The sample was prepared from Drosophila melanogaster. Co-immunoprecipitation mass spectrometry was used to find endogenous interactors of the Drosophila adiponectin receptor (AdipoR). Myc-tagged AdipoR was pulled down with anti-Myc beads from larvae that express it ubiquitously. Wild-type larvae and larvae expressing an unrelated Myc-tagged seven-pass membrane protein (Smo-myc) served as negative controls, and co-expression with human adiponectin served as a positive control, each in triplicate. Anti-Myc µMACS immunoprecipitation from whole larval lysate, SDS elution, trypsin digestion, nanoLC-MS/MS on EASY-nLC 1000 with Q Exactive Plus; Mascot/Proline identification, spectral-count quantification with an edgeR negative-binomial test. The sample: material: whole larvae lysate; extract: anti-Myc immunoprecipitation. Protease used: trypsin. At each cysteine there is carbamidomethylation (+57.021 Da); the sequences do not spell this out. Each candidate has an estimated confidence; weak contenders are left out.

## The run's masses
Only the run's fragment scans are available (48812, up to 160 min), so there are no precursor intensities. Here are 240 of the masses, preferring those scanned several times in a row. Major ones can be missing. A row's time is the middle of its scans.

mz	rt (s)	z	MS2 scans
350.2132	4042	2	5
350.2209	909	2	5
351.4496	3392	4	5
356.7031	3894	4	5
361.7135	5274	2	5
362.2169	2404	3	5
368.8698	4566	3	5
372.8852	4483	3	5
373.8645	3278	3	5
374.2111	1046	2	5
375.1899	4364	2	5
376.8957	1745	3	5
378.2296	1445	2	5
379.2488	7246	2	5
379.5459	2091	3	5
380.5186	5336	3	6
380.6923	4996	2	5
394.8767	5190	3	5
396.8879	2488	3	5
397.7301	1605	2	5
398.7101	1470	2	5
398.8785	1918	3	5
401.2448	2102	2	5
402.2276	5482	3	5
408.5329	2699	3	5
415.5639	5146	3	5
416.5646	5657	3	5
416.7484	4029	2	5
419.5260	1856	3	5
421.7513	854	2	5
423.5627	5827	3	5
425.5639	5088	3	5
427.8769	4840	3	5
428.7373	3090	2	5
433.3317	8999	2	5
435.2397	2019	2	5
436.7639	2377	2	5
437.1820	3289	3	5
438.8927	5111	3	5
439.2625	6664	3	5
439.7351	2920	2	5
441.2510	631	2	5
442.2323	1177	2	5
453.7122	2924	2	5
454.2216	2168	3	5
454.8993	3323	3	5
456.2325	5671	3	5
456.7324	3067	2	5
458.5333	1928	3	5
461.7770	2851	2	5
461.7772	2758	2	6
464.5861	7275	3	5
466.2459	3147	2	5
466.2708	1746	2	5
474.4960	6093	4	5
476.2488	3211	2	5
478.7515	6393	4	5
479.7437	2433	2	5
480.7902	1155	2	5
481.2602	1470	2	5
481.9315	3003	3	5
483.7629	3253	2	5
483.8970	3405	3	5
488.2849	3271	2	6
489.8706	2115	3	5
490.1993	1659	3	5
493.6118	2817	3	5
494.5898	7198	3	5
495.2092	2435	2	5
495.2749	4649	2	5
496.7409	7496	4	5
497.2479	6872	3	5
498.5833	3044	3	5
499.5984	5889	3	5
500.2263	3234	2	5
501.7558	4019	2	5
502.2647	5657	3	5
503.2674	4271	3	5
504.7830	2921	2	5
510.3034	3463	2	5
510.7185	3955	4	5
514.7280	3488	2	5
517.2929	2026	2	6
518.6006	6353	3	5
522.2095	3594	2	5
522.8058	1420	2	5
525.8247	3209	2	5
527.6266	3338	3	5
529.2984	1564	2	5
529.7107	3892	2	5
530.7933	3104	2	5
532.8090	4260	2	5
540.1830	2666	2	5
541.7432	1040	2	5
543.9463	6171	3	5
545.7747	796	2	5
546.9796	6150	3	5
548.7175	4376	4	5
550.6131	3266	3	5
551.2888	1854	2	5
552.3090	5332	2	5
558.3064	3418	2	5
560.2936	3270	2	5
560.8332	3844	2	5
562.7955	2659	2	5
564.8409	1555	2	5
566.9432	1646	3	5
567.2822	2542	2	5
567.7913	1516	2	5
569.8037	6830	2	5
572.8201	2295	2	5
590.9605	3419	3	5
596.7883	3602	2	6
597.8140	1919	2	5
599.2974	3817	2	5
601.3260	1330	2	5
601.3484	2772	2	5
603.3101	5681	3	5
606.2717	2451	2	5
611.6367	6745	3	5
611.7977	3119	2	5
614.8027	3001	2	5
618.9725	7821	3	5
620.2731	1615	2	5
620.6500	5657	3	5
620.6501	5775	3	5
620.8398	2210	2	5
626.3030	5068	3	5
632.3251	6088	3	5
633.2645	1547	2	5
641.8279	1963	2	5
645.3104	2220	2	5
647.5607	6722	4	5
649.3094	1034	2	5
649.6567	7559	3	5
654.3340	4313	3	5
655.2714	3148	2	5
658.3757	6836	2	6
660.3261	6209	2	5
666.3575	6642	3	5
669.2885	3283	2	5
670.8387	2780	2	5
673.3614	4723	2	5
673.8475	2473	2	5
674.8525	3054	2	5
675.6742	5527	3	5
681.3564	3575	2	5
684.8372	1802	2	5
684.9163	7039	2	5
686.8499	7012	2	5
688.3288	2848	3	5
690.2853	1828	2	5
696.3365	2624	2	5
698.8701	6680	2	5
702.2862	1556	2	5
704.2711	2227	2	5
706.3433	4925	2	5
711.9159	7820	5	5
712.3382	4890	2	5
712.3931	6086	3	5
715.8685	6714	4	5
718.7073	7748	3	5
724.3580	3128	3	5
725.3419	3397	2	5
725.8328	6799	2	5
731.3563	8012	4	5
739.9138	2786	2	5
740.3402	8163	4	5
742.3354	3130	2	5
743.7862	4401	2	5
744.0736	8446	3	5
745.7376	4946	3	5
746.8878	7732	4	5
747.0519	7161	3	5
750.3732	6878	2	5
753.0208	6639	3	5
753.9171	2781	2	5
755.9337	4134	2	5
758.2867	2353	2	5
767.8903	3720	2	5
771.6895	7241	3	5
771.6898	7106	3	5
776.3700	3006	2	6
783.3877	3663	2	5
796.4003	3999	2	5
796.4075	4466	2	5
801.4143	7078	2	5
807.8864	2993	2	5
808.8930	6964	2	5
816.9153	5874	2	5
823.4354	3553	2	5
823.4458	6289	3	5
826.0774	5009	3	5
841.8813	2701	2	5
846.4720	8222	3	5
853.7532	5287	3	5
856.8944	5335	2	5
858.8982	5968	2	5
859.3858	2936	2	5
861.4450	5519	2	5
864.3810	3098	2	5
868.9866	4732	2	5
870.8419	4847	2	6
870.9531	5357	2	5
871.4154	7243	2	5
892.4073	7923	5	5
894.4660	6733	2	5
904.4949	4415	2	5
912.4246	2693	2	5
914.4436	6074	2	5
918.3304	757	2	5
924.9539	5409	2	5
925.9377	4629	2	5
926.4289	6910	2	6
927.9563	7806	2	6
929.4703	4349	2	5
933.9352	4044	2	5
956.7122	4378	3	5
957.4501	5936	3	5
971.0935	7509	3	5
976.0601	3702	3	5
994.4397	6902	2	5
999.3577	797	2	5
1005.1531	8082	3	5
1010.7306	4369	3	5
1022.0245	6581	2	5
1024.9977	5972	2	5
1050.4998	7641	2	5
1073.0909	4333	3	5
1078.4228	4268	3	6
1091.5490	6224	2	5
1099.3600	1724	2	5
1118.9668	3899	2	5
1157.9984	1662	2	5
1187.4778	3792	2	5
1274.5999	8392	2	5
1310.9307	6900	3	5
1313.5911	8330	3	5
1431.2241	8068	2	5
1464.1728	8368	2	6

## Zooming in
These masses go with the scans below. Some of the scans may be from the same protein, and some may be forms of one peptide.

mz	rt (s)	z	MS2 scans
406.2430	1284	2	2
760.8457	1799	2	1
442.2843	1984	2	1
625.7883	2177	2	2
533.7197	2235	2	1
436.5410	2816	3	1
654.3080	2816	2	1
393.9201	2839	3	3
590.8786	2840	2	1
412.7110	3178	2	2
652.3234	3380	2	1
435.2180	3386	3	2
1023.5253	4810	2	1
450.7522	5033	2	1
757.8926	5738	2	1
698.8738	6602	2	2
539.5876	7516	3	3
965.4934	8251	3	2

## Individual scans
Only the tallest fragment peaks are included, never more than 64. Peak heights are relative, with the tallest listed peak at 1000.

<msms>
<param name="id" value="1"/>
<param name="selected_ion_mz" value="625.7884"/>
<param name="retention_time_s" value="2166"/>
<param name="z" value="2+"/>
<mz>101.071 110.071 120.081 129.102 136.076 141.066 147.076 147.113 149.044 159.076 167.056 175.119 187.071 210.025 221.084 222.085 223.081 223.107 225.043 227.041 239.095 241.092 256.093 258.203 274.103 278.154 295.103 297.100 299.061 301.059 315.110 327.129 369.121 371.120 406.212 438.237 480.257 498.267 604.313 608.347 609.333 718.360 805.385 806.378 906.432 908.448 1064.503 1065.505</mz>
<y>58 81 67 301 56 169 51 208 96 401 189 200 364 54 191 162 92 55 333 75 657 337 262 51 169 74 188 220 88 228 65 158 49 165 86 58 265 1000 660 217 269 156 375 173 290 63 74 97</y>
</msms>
Possible sequences: {"GESATSNPTQMK": "99%"}
From: RRP12-like protein (CG2691, Q9VYA7)
Peak assignments:
147.113 y1
278.154 y2
406.212 y3
604.313 y5
718.360 y6
805.385 y7
906.432 y8
1064.503 y10
187.071 b2
274.103 b3
129.102 y1-H2O
256.093 b3-H2O
327.129 b4-H2O
159.076 a2
101.071 imm(Q)
1065.505 y10 isotope

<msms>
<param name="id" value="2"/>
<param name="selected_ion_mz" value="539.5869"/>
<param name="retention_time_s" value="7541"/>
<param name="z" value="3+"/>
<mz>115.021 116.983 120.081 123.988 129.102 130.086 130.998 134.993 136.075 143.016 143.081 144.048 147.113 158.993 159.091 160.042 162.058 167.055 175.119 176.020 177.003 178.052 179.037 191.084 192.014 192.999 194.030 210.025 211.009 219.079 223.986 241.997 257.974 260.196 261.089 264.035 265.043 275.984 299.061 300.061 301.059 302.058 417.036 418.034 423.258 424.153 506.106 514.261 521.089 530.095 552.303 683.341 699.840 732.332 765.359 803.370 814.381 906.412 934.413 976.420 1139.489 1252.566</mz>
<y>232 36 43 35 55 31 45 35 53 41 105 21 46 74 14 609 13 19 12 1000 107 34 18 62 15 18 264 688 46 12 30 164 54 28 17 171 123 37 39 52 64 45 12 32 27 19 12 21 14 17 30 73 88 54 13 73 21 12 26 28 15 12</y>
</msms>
Possible sequences: {"SMLREDAMMEYLK": "90%"}
From: Moesin/ezrin/radixin homolog 1 (Moe, P46150)
Peak assignments:
147.113 y1
260.196 y2
423.258 y3
552.303 y4
683.341 y5
814.381 y6
699.840 y11++
765.359 y12++
219.079 b2
732.332 b6
803.370 b7
934.413 b8
129.102 y1-H2O
130.086 y1-NH3
191.084 a2
906.412 a8
136.075 imm(Y)

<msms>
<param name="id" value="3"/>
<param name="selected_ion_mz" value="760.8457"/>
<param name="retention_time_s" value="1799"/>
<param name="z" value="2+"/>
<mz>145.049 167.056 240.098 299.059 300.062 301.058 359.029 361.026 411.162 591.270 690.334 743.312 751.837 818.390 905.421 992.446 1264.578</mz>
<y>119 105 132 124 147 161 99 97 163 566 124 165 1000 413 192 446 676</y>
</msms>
Possible sequences: {"QQGGGTSSGAVGAGACR": "90%"}
From: Myosin 10A, isoform D (Myo10A, Q0KHU0)
Peak assignments:
591.270 y6
690.334 y7
818.390 y9
905.421 y10
992.446 y11
1264.578 y15
240.098 b2-NH3
411.162 b5-NH3
751.837 precursor-H2O++

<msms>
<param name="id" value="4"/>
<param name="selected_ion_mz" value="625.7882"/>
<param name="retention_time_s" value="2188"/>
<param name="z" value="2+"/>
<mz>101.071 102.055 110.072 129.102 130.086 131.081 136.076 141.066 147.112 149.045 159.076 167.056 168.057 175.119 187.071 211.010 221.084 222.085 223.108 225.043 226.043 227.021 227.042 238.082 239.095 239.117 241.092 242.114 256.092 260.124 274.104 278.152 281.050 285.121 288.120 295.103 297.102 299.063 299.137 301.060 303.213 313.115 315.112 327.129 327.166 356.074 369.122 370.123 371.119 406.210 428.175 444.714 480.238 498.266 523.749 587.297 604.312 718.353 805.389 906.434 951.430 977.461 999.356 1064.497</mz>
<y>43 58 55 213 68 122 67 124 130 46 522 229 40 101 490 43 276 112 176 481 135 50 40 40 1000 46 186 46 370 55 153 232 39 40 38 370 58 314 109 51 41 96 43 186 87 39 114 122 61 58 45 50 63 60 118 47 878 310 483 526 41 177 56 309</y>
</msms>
Same precursor as scan 1 and at about the same time. The peaks in common include that scan's y1, y2, y3, y5, y6, y7, y8 and y10.
Possible sequences: {"GESATSNPTQMK": "99%"}
From: RRP12-like protein (CG2691, Q9VYA7)
Peak assignments:
147.112 y1
278.152 y2
406.210 y3
604.312 y5
718.353 y6
805.389 y7
906.434 y8
977.461 y9
1064.497 y10
187.071 b2
274.104 b3
129.102 y1-H2O
130.086 y1-NH3
444.714 y8-H2O++
480.238 y9-H2O++
523.749 y10-H2O++
256.092 b3-H2O
327.129 b4-H2O
428.175 b5-H2O
159.076 a2
242.114 internal-SAT-H2O
260.124 internal-SAT
288.120 internal-ESA
299.137 internal-SNP
327.166 internal-PTQ
101.071 imm(Q)
102.055 imm(E)

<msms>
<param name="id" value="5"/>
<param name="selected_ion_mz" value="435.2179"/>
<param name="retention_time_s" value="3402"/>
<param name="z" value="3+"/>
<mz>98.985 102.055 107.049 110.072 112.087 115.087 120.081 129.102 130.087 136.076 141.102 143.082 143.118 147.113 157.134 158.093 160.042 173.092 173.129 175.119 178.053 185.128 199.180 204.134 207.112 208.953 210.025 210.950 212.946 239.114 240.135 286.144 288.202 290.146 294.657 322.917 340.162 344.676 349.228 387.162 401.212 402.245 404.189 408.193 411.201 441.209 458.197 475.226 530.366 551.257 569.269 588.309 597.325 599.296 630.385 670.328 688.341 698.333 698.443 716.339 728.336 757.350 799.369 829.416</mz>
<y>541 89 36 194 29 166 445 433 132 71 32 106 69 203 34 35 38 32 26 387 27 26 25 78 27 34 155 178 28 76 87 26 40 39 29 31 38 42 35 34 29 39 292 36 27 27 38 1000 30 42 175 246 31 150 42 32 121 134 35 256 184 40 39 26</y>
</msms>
Possible sequences: {"TTHTAGFLANDR": "99%"}
From: Moesin/ezrin/radixin homolog 1 (Moe, P46150)
Peak assignments:
175.119 y1
290.146 y2
404.189 y3
475.226 y4
588.309 y5
294.657 y5++
340.162 b3
441.209 b4
569.269 b6
716.339 b7
829.416 b8
158.093 y1-NH3
387.162 y3-NH3
458.197 y4-NH3
286.144 y5-NH3++
551.257 b6-H2O
688.341 a7
157.134 internal-LA-CO
173.092 internal-TA
185.128 internal-LA
239.114 internal-TH
411.201 internal-THTA
110.072 imm(H)
112.087 imm(R-NH3)
120.081 imm(F)

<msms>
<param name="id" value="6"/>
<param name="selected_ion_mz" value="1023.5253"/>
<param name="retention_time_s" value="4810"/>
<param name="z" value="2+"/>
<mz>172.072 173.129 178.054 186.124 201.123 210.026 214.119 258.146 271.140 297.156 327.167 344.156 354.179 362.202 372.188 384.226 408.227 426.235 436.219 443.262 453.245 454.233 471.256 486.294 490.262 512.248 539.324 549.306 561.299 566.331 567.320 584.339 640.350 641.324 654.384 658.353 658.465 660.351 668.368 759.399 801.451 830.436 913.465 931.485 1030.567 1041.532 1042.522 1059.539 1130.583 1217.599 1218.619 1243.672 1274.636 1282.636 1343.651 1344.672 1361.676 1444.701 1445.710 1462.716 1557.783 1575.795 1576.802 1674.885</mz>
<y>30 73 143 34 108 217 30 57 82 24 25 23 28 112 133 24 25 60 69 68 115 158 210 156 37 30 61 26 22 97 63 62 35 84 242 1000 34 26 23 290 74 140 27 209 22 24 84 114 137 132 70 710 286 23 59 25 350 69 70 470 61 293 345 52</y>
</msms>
Possible sequences: {"SIGNVLTSGSAQTATPAQSQK": "99%"}
From: RRP12-like protein (CG2691, Q9VYA7)
Peak assignments:
362.202 y3
490.262 y4
561.299 y5
658.353 y6
759.399 y7
830.436 y8
931.485 y9
1059.539 y10
1130.583 y11
1217.599 y12
1274.636 y13
1361.676 y14
1462.716 y15
1575.795 y16
201.123 b2
258.146 b3
372.188 b4
471.256 b5
584.339 b6
641.324 y6-NH3
913.465 y9-H2O
1041.532 y10-H2O
1042.522 y10-NH3
1343.651 y14-H2O
1444.701 y15-H2O
1557.783 y16-H2O
354.179 b4-H2O
453.245 b5-H2O
454.233 b5-NH3
566.331 b6-H2O
567.320 b6-NH3
668.368 b7-NH3
173.129 a2
443.262 a5
172.072 internal-GN
186.124 internal-NV-CO
214.119 internal-NV
271.140 internal-GNV
297.156 internal-PAQ
344.156 internal-QSQ
384.226 internal-IGNV
512.248 internal-PAQSQ
1445.710 y15-H2O isotope
1576.802 y16 isotope

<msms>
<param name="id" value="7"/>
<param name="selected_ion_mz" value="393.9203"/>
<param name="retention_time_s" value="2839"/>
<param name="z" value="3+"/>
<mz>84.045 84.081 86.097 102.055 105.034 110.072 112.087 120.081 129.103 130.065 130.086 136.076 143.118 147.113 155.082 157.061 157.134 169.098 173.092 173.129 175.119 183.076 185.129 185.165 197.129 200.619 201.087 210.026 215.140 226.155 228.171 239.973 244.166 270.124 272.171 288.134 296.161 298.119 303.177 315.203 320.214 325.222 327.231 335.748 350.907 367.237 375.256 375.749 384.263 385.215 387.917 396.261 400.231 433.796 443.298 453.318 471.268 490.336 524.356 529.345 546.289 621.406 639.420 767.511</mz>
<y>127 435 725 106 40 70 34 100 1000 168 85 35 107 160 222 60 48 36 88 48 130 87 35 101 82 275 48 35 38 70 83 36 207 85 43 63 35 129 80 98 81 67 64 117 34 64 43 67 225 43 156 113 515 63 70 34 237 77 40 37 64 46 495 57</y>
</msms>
Possible sequences: {"EALVKPVKAPK": "99%"}
From: Large ribosomal subunit protein eL34 (RpL34b, Q9VHE5)
Peak assignments:
147.113 y1
244.166 y2
315.203 y3
443.298 y4
639.420 y6
320.214 y6++
767.511 y7
384.263 y7++
433.796 y8++
490.336 y9++
350.907 y10+++
201.087 b2
129.103 y1-H2O
130.086 y1-NH3
226.155 y2-H2O
375.749 y7-NH3++
183.076 b2-H2O
296.161 b3-H2O
102.055 a1
173.092 a2
387.917 precursor-H2O+++
325.222 internal-VKP
396.261 internal-PVKA
453.318 internal-KPVK
84.045 imm(E-H2O)
84.081 imm(K-NH3)
86.097 imm(L/I)

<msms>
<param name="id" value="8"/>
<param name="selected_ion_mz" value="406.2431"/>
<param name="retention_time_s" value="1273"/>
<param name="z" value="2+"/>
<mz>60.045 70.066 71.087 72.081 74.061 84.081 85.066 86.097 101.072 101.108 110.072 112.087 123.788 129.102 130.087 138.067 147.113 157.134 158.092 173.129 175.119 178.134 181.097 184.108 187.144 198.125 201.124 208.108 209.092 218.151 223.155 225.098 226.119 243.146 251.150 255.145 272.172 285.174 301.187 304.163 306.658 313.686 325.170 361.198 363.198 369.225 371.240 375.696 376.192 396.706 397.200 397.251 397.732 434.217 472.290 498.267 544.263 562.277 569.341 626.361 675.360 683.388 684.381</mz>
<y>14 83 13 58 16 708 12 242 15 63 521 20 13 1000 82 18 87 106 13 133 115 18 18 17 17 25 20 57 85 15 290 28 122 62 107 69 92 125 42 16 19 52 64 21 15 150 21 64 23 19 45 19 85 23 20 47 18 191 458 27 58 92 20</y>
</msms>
Possible sequences: {"KNPTVPR": "99%"}
From: Large ribosomal subunit protein eL34 (RpL34b, Q9VHE5)
Peak assignments:
175.119 y1
272.172 y2
371.240 y3
472.290 y4
569.341 y5
285.174 y5++
683.388 y6
243.146 b2
158.092 y1-NH3
255.145 y2-NH3
226.119 b2-NH3
101.108 a1
397.732 precursor-NH3++
70.066 imm(P)
72.081 imm(V)
74.061 imm(T)
84.081 imm(K-NH3)
112.087 imm(R-NH3)

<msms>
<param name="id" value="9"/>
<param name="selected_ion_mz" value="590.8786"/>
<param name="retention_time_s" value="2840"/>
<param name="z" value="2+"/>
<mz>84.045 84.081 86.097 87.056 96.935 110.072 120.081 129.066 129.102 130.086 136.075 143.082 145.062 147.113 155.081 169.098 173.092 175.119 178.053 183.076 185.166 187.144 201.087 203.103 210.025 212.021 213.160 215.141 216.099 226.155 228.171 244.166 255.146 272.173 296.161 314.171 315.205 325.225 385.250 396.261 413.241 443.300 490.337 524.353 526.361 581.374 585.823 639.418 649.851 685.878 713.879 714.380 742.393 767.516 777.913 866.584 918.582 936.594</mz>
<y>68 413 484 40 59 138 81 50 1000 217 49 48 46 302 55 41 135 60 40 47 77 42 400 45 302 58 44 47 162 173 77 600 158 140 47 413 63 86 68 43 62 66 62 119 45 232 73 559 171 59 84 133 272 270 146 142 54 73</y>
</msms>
Possible sequences: {"EALVKPVKAPK via the M+1 peak": "99%"}
From: Large ribosomal subunit protein eL34 (RpL34b, Q9VHE5)
Peak assignments:
147.113 y1
244.166 y2
315.205 y3
443.300 y4
639.418 y6
767.516 y7
866.584 y8
490.337 y9++
201.087 b2
314.171 b3
413.241 b4
936.594 b9
129.102 y1-H2O
130.086 y1-NH3
226.155 y2-H2O
183.076 b2-H2O
296.161 b3-H2O
918.582 b9-H2O
173.092 a2
581.374 precursor-H2O++
169.098 internal-AP
185.166 internal-LV-CO
213.160 internal-LV
228.171 internal-VK
325.225 internal-VKP
396.261 internal-PVKA
84.045 imm(E-H2O)
84.081 imm(K-NH3)
86.097 imm(L/I)

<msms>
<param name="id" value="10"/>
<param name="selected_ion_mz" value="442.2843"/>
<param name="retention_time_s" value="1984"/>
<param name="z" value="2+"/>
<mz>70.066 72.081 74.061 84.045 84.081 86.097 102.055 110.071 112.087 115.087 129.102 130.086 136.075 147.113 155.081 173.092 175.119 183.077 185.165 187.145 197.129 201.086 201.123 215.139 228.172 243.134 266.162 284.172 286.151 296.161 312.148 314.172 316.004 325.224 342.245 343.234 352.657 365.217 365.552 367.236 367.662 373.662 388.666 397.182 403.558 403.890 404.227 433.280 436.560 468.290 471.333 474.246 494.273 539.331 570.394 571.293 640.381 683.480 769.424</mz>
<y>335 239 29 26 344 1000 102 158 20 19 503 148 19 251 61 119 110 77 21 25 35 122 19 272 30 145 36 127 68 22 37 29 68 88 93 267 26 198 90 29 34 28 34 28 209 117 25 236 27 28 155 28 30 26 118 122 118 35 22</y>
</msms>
Compared with scan 7, this peptide measures about 296.19 Da lighter. The peaks in common include scan 7's b2 and y1. Moved by the same mass, divided by the ion's charge: scan 7's y6 to 343.234 (y3 here), y7 to 471.333 (y4 here), y9++ to 342.245 (y6++ here).
Possible sequences: {"EALVKPVK": "99%"}
From: Large ribosomal subunit protein eL34 (RpL34b, Q9VHE5)
Peak assignments:
147.113 y1
343.234 y3
471.333 y4
570.394 y5
683.480 y6
342.245 y6++
201.086 b2
314.172 b3
129.102 y1-H2O
130.086 y1-NH3
228.172 y2-H2O
325.224 y3-H2O
183.077 b2-H2O
296.161 b3-H2O
102.055 a1
173.092 a2
433.280 precursor-H2O++
197.129 internal-PV
70.066 imm(P)
72.081 imm(V)
84.045 imm(E-H2O)
84.081 imm(K-NH3)
86.097 imm(L/I)

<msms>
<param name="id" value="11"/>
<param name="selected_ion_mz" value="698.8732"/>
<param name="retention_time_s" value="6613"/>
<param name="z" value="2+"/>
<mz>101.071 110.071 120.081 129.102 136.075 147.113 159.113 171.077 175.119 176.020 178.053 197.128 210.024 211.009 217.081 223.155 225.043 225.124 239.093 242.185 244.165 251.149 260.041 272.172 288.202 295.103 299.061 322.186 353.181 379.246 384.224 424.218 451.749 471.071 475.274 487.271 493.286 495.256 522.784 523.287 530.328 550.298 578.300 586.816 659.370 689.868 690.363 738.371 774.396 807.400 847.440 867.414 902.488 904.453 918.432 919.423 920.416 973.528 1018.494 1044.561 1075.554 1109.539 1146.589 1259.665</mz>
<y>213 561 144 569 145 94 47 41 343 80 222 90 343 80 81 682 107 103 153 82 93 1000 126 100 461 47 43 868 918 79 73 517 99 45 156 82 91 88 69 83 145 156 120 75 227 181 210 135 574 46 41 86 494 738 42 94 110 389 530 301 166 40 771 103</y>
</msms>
Possible sequences: {"(pyro)-QLQAAKDELELR": "99%"}
From: Moesin/ezrin/radixin homolog 1 (Moe, P46150)
Peak assignments:
175.119 y1
288.202 y2
530.328 y4
659.370 y5
774.396 y6
902.488 y7
451.749 y7++
973.528 y8
487.271 y8++
1044.561 y9
522.784 y9++
586.816 y10++
225.124 b2
353.181 b3
424.218 b4
495.256 b5
738.371 b7
867.414 b8
1109.539 b10
578.300 y10-NH3++
197.128 a2
689.868 precursor-H2O++
690.363 precursor-NH3++
384.224 internal-LQAA
101.071 imm(Q)
523.287 y9++ isotope
Likely co-fragmented peptide: HLKNPAADLDFR/2 at m/z 698.87, with b2 251.149, y2 322.186, b3 379.246, b4 493.286, y4 550.298, y7 807.400, b8 847.440, y8 904.453, y9 1018.494, b10 1075.554, y10 1146.589, y11 1259.665

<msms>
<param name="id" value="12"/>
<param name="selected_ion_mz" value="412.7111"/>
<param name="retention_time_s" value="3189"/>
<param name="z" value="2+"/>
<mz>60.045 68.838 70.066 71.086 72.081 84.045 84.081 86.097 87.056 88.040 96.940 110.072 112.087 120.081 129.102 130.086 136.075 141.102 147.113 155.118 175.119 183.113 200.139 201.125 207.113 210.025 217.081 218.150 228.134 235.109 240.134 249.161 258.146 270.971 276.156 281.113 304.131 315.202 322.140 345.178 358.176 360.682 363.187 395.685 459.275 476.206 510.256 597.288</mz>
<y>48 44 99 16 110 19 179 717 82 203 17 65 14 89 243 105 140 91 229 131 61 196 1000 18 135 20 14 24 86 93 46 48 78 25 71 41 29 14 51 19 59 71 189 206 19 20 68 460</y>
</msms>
Possible sequences: {"NISFSEK": "85%"}
From: Moesin/ezrin/radixin homolog 1 (Moe, P46150)
Peak assignments:
147.113 y1
276.156 y2
363.187 y3
510.256 y4
597.288 y5
228.134 b2
129.102 y1-H2O
130.086 y1-NH3
258.146 y2-H2O
345.178 y3-H2O
87.056 a1
200.139 a2
183.113 internal-IS-H2O
201.125 internal-IS
207.113 internal-SF-CO
217.081 internal-SE
235.109 internal-SF
304.131 internal-SFS-H2O
322.140 internal-SFS
60.045 imm(S)
84.045 imm(E-H2O)
84.081 imm(K-NH3)
86.097 imm(L/I)
120.081 imm(F)

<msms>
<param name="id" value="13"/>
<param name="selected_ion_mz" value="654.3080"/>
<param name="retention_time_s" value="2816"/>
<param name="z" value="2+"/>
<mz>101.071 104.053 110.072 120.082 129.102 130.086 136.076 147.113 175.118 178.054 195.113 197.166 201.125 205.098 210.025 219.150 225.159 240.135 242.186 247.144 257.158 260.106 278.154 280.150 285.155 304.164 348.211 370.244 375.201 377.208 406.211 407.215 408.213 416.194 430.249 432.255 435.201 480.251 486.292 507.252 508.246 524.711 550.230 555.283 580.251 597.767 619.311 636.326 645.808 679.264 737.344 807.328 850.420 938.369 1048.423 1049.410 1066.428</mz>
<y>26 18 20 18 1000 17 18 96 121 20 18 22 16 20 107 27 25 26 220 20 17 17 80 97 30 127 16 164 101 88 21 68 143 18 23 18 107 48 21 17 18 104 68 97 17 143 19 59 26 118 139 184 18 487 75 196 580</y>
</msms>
Possible sequences: {"LKQMQEDMER": "99%"}
From: Moesin/ezrin/radixin homolog 1 (Moe, P46150)
Peak assignments:
175.118 y1
304.164 y2
435.201 y3
550.230 y4
679.264 y5
807.328 y6
938.369 y7
1066.428 y8
597.767 y9++
242.186 b2
370.244 b3
1048.423 y8-H2O
1049.410 y8-NH3
524.711 y8-H2O++
225.159 b2-NH3
257.158 internal-KQ
260.106 internal-QM
101.071 imm(Q)
104.053 imm(M)

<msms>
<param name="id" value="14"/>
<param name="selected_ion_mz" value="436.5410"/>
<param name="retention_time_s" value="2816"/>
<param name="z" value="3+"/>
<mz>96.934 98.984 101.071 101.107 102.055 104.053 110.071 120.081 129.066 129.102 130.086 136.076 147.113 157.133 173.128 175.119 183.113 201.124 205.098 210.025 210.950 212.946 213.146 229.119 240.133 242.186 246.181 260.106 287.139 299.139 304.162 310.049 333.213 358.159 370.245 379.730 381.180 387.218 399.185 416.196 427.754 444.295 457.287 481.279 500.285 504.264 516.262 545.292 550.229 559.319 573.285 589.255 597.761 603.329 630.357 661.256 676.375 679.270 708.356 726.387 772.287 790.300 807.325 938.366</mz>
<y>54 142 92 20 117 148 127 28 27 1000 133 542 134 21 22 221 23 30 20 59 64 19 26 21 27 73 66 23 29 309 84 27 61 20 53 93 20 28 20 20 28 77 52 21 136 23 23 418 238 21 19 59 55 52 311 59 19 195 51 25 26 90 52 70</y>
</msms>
The same neutral mass as scan 13, at another charge and at about the same time. Shared peaks include scan 13's b3, y1, y2, y4, y5, y6, y7 and y9++.
Possible sequences: {"LKQMQEDMER": "99%"}
From: Moesin/ezrin/radixin homolog 1 (Moe, P46150)
Peak assignments:
175.119 y1
304.162 y2
550.229 y4
679.270 y5
807.325 y6
938.366 y7
597.761 y9++
242.186 b2
370.245 b3
287.139 y2-NH3
661.256 y5-H2O
790.300 y6-NH3
589.255 y9-NH3++
516.262 internal-KQMQ
101.071 imm(Q)
101.107 imm(K)
102.055 imm(E)
104.053 imm(M)

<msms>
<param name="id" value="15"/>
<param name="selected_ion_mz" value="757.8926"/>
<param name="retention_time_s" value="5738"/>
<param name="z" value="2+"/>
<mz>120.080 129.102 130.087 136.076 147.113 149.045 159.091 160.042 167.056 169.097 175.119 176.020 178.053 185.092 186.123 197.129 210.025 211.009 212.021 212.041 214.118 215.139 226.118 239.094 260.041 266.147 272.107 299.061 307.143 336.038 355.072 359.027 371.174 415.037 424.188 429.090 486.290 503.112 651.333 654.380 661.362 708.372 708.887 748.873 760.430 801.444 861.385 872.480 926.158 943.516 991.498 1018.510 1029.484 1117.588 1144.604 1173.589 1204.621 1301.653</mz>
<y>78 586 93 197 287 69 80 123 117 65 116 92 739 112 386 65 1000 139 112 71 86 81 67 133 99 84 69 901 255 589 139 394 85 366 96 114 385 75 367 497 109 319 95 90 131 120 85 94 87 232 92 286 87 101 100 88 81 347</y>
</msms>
Possible sequences: {"NVPSVEEVTAVSAGR": "99%"}
From: Myosin 10A, isoform D (Myo10A, Q0KHU0)
Peak assignments:
175.119 y1
661.362 y7
760.430 y8
1018.510 y10
1117.588 y11
1204.621 y12
1301.653 y13
651.333 y13++
214.118 b2
186.123 a2

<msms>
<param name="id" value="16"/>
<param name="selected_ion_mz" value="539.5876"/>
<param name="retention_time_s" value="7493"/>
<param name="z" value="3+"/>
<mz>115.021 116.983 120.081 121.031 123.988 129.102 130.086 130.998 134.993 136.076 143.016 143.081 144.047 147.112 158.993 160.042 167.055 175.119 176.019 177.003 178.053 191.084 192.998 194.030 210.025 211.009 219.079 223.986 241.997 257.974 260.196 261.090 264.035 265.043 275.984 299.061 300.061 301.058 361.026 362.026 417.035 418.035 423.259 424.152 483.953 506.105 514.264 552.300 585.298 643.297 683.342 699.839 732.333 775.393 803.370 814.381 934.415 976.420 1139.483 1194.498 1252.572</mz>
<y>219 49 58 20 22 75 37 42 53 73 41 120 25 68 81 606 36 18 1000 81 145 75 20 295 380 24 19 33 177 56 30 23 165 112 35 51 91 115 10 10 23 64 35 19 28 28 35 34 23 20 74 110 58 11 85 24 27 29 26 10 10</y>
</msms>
The same precursor as scan 2. The peaks in common include scan 2's b8, y1, y2, y3, y4, y5, y6 and y11++.
Possible sequences: {"SMLREDAMMEYLK": "90%"}
From: Moesin/ezrin/radixin homolog 1 (Moe, P46150)
Peak assignments:
147.112 y1
260.196 y2
423.259 y3
552.300 y4
683.342 y5
814.381 y6
643.297 y10++
699.839 y11++
219.079 b2
732.333 b6
803.370 b7
934.415 b8
1194.498 b10
129.102 y1-H2O
130.086 y1-NH3
191.084 a2
136.076 imm(Y)

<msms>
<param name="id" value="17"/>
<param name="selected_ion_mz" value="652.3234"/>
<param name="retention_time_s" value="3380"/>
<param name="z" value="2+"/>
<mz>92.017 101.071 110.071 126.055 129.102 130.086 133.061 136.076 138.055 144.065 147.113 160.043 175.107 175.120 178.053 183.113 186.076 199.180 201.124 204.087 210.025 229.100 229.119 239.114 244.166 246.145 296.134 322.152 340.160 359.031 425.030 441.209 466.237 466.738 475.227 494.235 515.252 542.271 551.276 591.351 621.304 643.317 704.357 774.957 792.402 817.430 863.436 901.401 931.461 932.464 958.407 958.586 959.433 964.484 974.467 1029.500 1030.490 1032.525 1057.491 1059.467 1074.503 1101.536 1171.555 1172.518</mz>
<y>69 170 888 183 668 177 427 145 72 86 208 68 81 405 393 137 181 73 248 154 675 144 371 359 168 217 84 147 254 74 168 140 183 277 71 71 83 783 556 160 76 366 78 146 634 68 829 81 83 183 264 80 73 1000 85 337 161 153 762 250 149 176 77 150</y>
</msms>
Same neutral mass as scan 5, at another charge and at about the same time. The peaks in common include scan 5's b3, b4, y1 and y4.
Possible sequences: {"TTHTAGFLANDR": "99%"}
From: Moesin/ezrin/radixin homolog 1 (Moe, P46150)
Peak assignments:
175.120 y1
475.227 y4
792.402 y7
863.436 y8
964.484 y9
1101.536 y10
551.276 y10++
340.160 b3
441.209 b4
542.271 y10-H2O++
322.152 b3-H2O
494.235 b5-H2O
175.107 a2
643.317 precursor-H2O++
110.071 imm(H)

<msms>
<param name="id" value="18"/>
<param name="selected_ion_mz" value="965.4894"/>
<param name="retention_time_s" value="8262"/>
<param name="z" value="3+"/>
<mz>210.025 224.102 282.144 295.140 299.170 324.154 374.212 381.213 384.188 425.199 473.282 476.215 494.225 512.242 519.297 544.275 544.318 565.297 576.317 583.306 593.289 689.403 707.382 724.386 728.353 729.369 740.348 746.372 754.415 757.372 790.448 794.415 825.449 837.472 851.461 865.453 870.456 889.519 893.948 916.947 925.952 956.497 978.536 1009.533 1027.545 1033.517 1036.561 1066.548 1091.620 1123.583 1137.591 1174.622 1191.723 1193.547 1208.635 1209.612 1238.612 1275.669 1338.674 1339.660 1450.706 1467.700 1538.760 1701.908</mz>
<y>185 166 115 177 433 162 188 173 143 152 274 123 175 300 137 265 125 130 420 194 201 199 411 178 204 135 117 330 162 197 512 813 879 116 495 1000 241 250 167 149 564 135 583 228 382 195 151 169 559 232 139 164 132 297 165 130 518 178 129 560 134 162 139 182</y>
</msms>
Possible sequences: {"NAILTDEIYCPPETSVLLASYAVQAR": "99%"}
From: Moesin/ezrin/radixin homolog 1 (Moe, P46150)
Peak assignments:
374.212 y3
473.282 y4
544.318 y5
707.382 y6
794.415 y7
865.453 y8
978.536 y9
1091.620 y10
754.415 y14++
1701.908 y16
851.461 y16++
299.170 b3
757.372 b7
870.456 b8
1033.517 b9
1193.547 b10
282.144 b3-NH3
740.348 b7-NH3
324.154 internal-PPE

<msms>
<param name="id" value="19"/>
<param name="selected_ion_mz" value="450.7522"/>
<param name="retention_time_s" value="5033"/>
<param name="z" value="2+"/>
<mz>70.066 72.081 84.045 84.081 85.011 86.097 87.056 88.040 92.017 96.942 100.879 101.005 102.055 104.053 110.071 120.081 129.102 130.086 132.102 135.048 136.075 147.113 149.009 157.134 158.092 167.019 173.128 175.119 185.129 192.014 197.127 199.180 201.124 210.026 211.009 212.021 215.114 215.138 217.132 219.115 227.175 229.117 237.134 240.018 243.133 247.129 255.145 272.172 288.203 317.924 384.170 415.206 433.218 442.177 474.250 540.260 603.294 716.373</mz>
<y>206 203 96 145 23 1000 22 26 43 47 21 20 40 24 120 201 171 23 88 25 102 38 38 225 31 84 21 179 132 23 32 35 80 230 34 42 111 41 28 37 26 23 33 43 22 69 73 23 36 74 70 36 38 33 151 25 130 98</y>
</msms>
Possible sequences: {"ALLEAMPR": "95%"}
From: Myosin 10A, isoform D (Myo10A, Q0KHU0)
Peak assignments:
175.119 y1
272.172 y2
474.250 y4
603.294 y5
716.373 y6
185.129 b2
158.092 y1-NH3
255.145 y2-NH3
229.117 y4-NH3++
157.134 a2
199.180 internal-LL-CO
215.138 internal-LE-CO
227.175 internal-LL
243.133 internal-LE
70.066 imm(P)
84.045 imm(E-H2O)
86.097 imm(L/I)
102.055 imm(E)
104.053 imm(M)

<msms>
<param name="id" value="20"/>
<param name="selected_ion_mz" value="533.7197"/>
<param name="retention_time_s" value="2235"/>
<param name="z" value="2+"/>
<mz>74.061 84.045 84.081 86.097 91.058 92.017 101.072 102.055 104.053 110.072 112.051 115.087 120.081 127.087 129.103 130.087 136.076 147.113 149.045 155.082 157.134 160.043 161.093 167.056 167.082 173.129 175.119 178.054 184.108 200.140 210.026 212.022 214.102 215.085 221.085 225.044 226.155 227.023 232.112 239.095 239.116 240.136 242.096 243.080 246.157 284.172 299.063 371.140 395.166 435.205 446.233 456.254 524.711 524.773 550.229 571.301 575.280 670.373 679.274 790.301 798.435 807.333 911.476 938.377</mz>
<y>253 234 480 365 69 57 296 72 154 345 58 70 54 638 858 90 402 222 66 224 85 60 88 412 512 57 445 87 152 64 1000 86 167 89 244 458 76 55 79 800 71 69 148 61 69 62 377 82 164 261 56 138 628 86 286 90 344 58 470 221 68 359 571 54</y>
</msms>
Relative to scan 14, the neutral mass is about 241.18 Da lighter. Recurring here: that scan's y1, y4, y5, y6 and y7.
Possible sequences: {"QMQEDMER": "99%"}
From: Moesin/ezrin/radixin homolog 1 (Moe, P46150)
Peak assignments:
175.119 y1
435.205 y3
550.229 y4
679.274 y5
807.333 y6
938.377 y7
790.301 y6-NH3
395.166 y6-H2O++
242.096 b2-H2O
243.080 b2-NH3
371.140 b3-NH3
101.072 a1
232.112 a2
524.711 precursor-H2O++
84.045 imm(E-H2O)
102.055 imm(E)
104.053 imm(M)

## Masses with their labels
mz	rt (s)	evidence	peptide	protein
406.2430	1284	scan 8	KNPTVPR	RpL34b
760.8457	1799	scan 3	QQGGGTSSGAVGAGACR	Myo10A
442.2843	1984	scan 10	EALVKPVK	RpL34b
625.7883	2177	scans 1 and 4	GESATSNPTQMK	CG2691
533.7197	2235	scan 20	QMQEDMER	Moe
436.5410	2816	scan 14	LKQMQEDMER	Moe
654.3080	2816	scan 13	LKQMQEDMER	Moe
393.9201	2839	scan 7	EALVKPVKAPK	RpL34b
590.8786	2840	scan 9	EALVKPVKAPK via the M+1 peak	RpL34b
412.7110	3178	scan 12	NISFSEK	Moe
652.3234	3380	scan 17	TTHTAGFLANDR	Moe
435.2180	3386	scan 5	TTHTAGFLANDR	Moe
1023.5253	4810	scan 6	SIGNVLTSGSAQTATPAQSQK	CG2691
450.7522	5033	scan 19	ALLEAMPR	Myo10A
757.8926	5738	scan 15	NVPSVEEVTAVSAGR	Myo10A
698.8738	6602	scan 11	(pyro)-QLQAAKDELELR	Moe
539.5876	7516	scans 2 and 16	SMLREDAMMEYLK	Moe
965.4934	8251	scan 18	NAILTDEIYCPPETSVLLASYAVQAR	Moe

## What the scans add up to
- Scans 1, 4 and 6: 2 peptides of RRP12-like protein (CG2691, Q9VYA7). These scans cover residues 20-31 and 1167-1187 of its 1384 residues.
- Scans 2, 5, 11, 12, 13, 14, 16, 17, 18 and 20: 7 peptides of Moesin/ezrin/radixin homolog 1 (Moe, P46150). These scans cover residues 109-134, 141-152, 182-194, 248-254, 345-354 and 375-386 of its 578 residues.
- Scans 3, 15 and 19: 3 peptides of Myosin 10A, isoform D (Myo10A, Q0KHU0). These scans cover residues 803-810, 1144-1160 and 2801-2815 of its 3145 residues.
- Scans 7, 8, 9 and 10: 3 peptides of Large ribosomal subunit protein eL34 (RpL34b, Q9VHE5). These scans cover residues 37-43 and 109-119 of its 168 residues.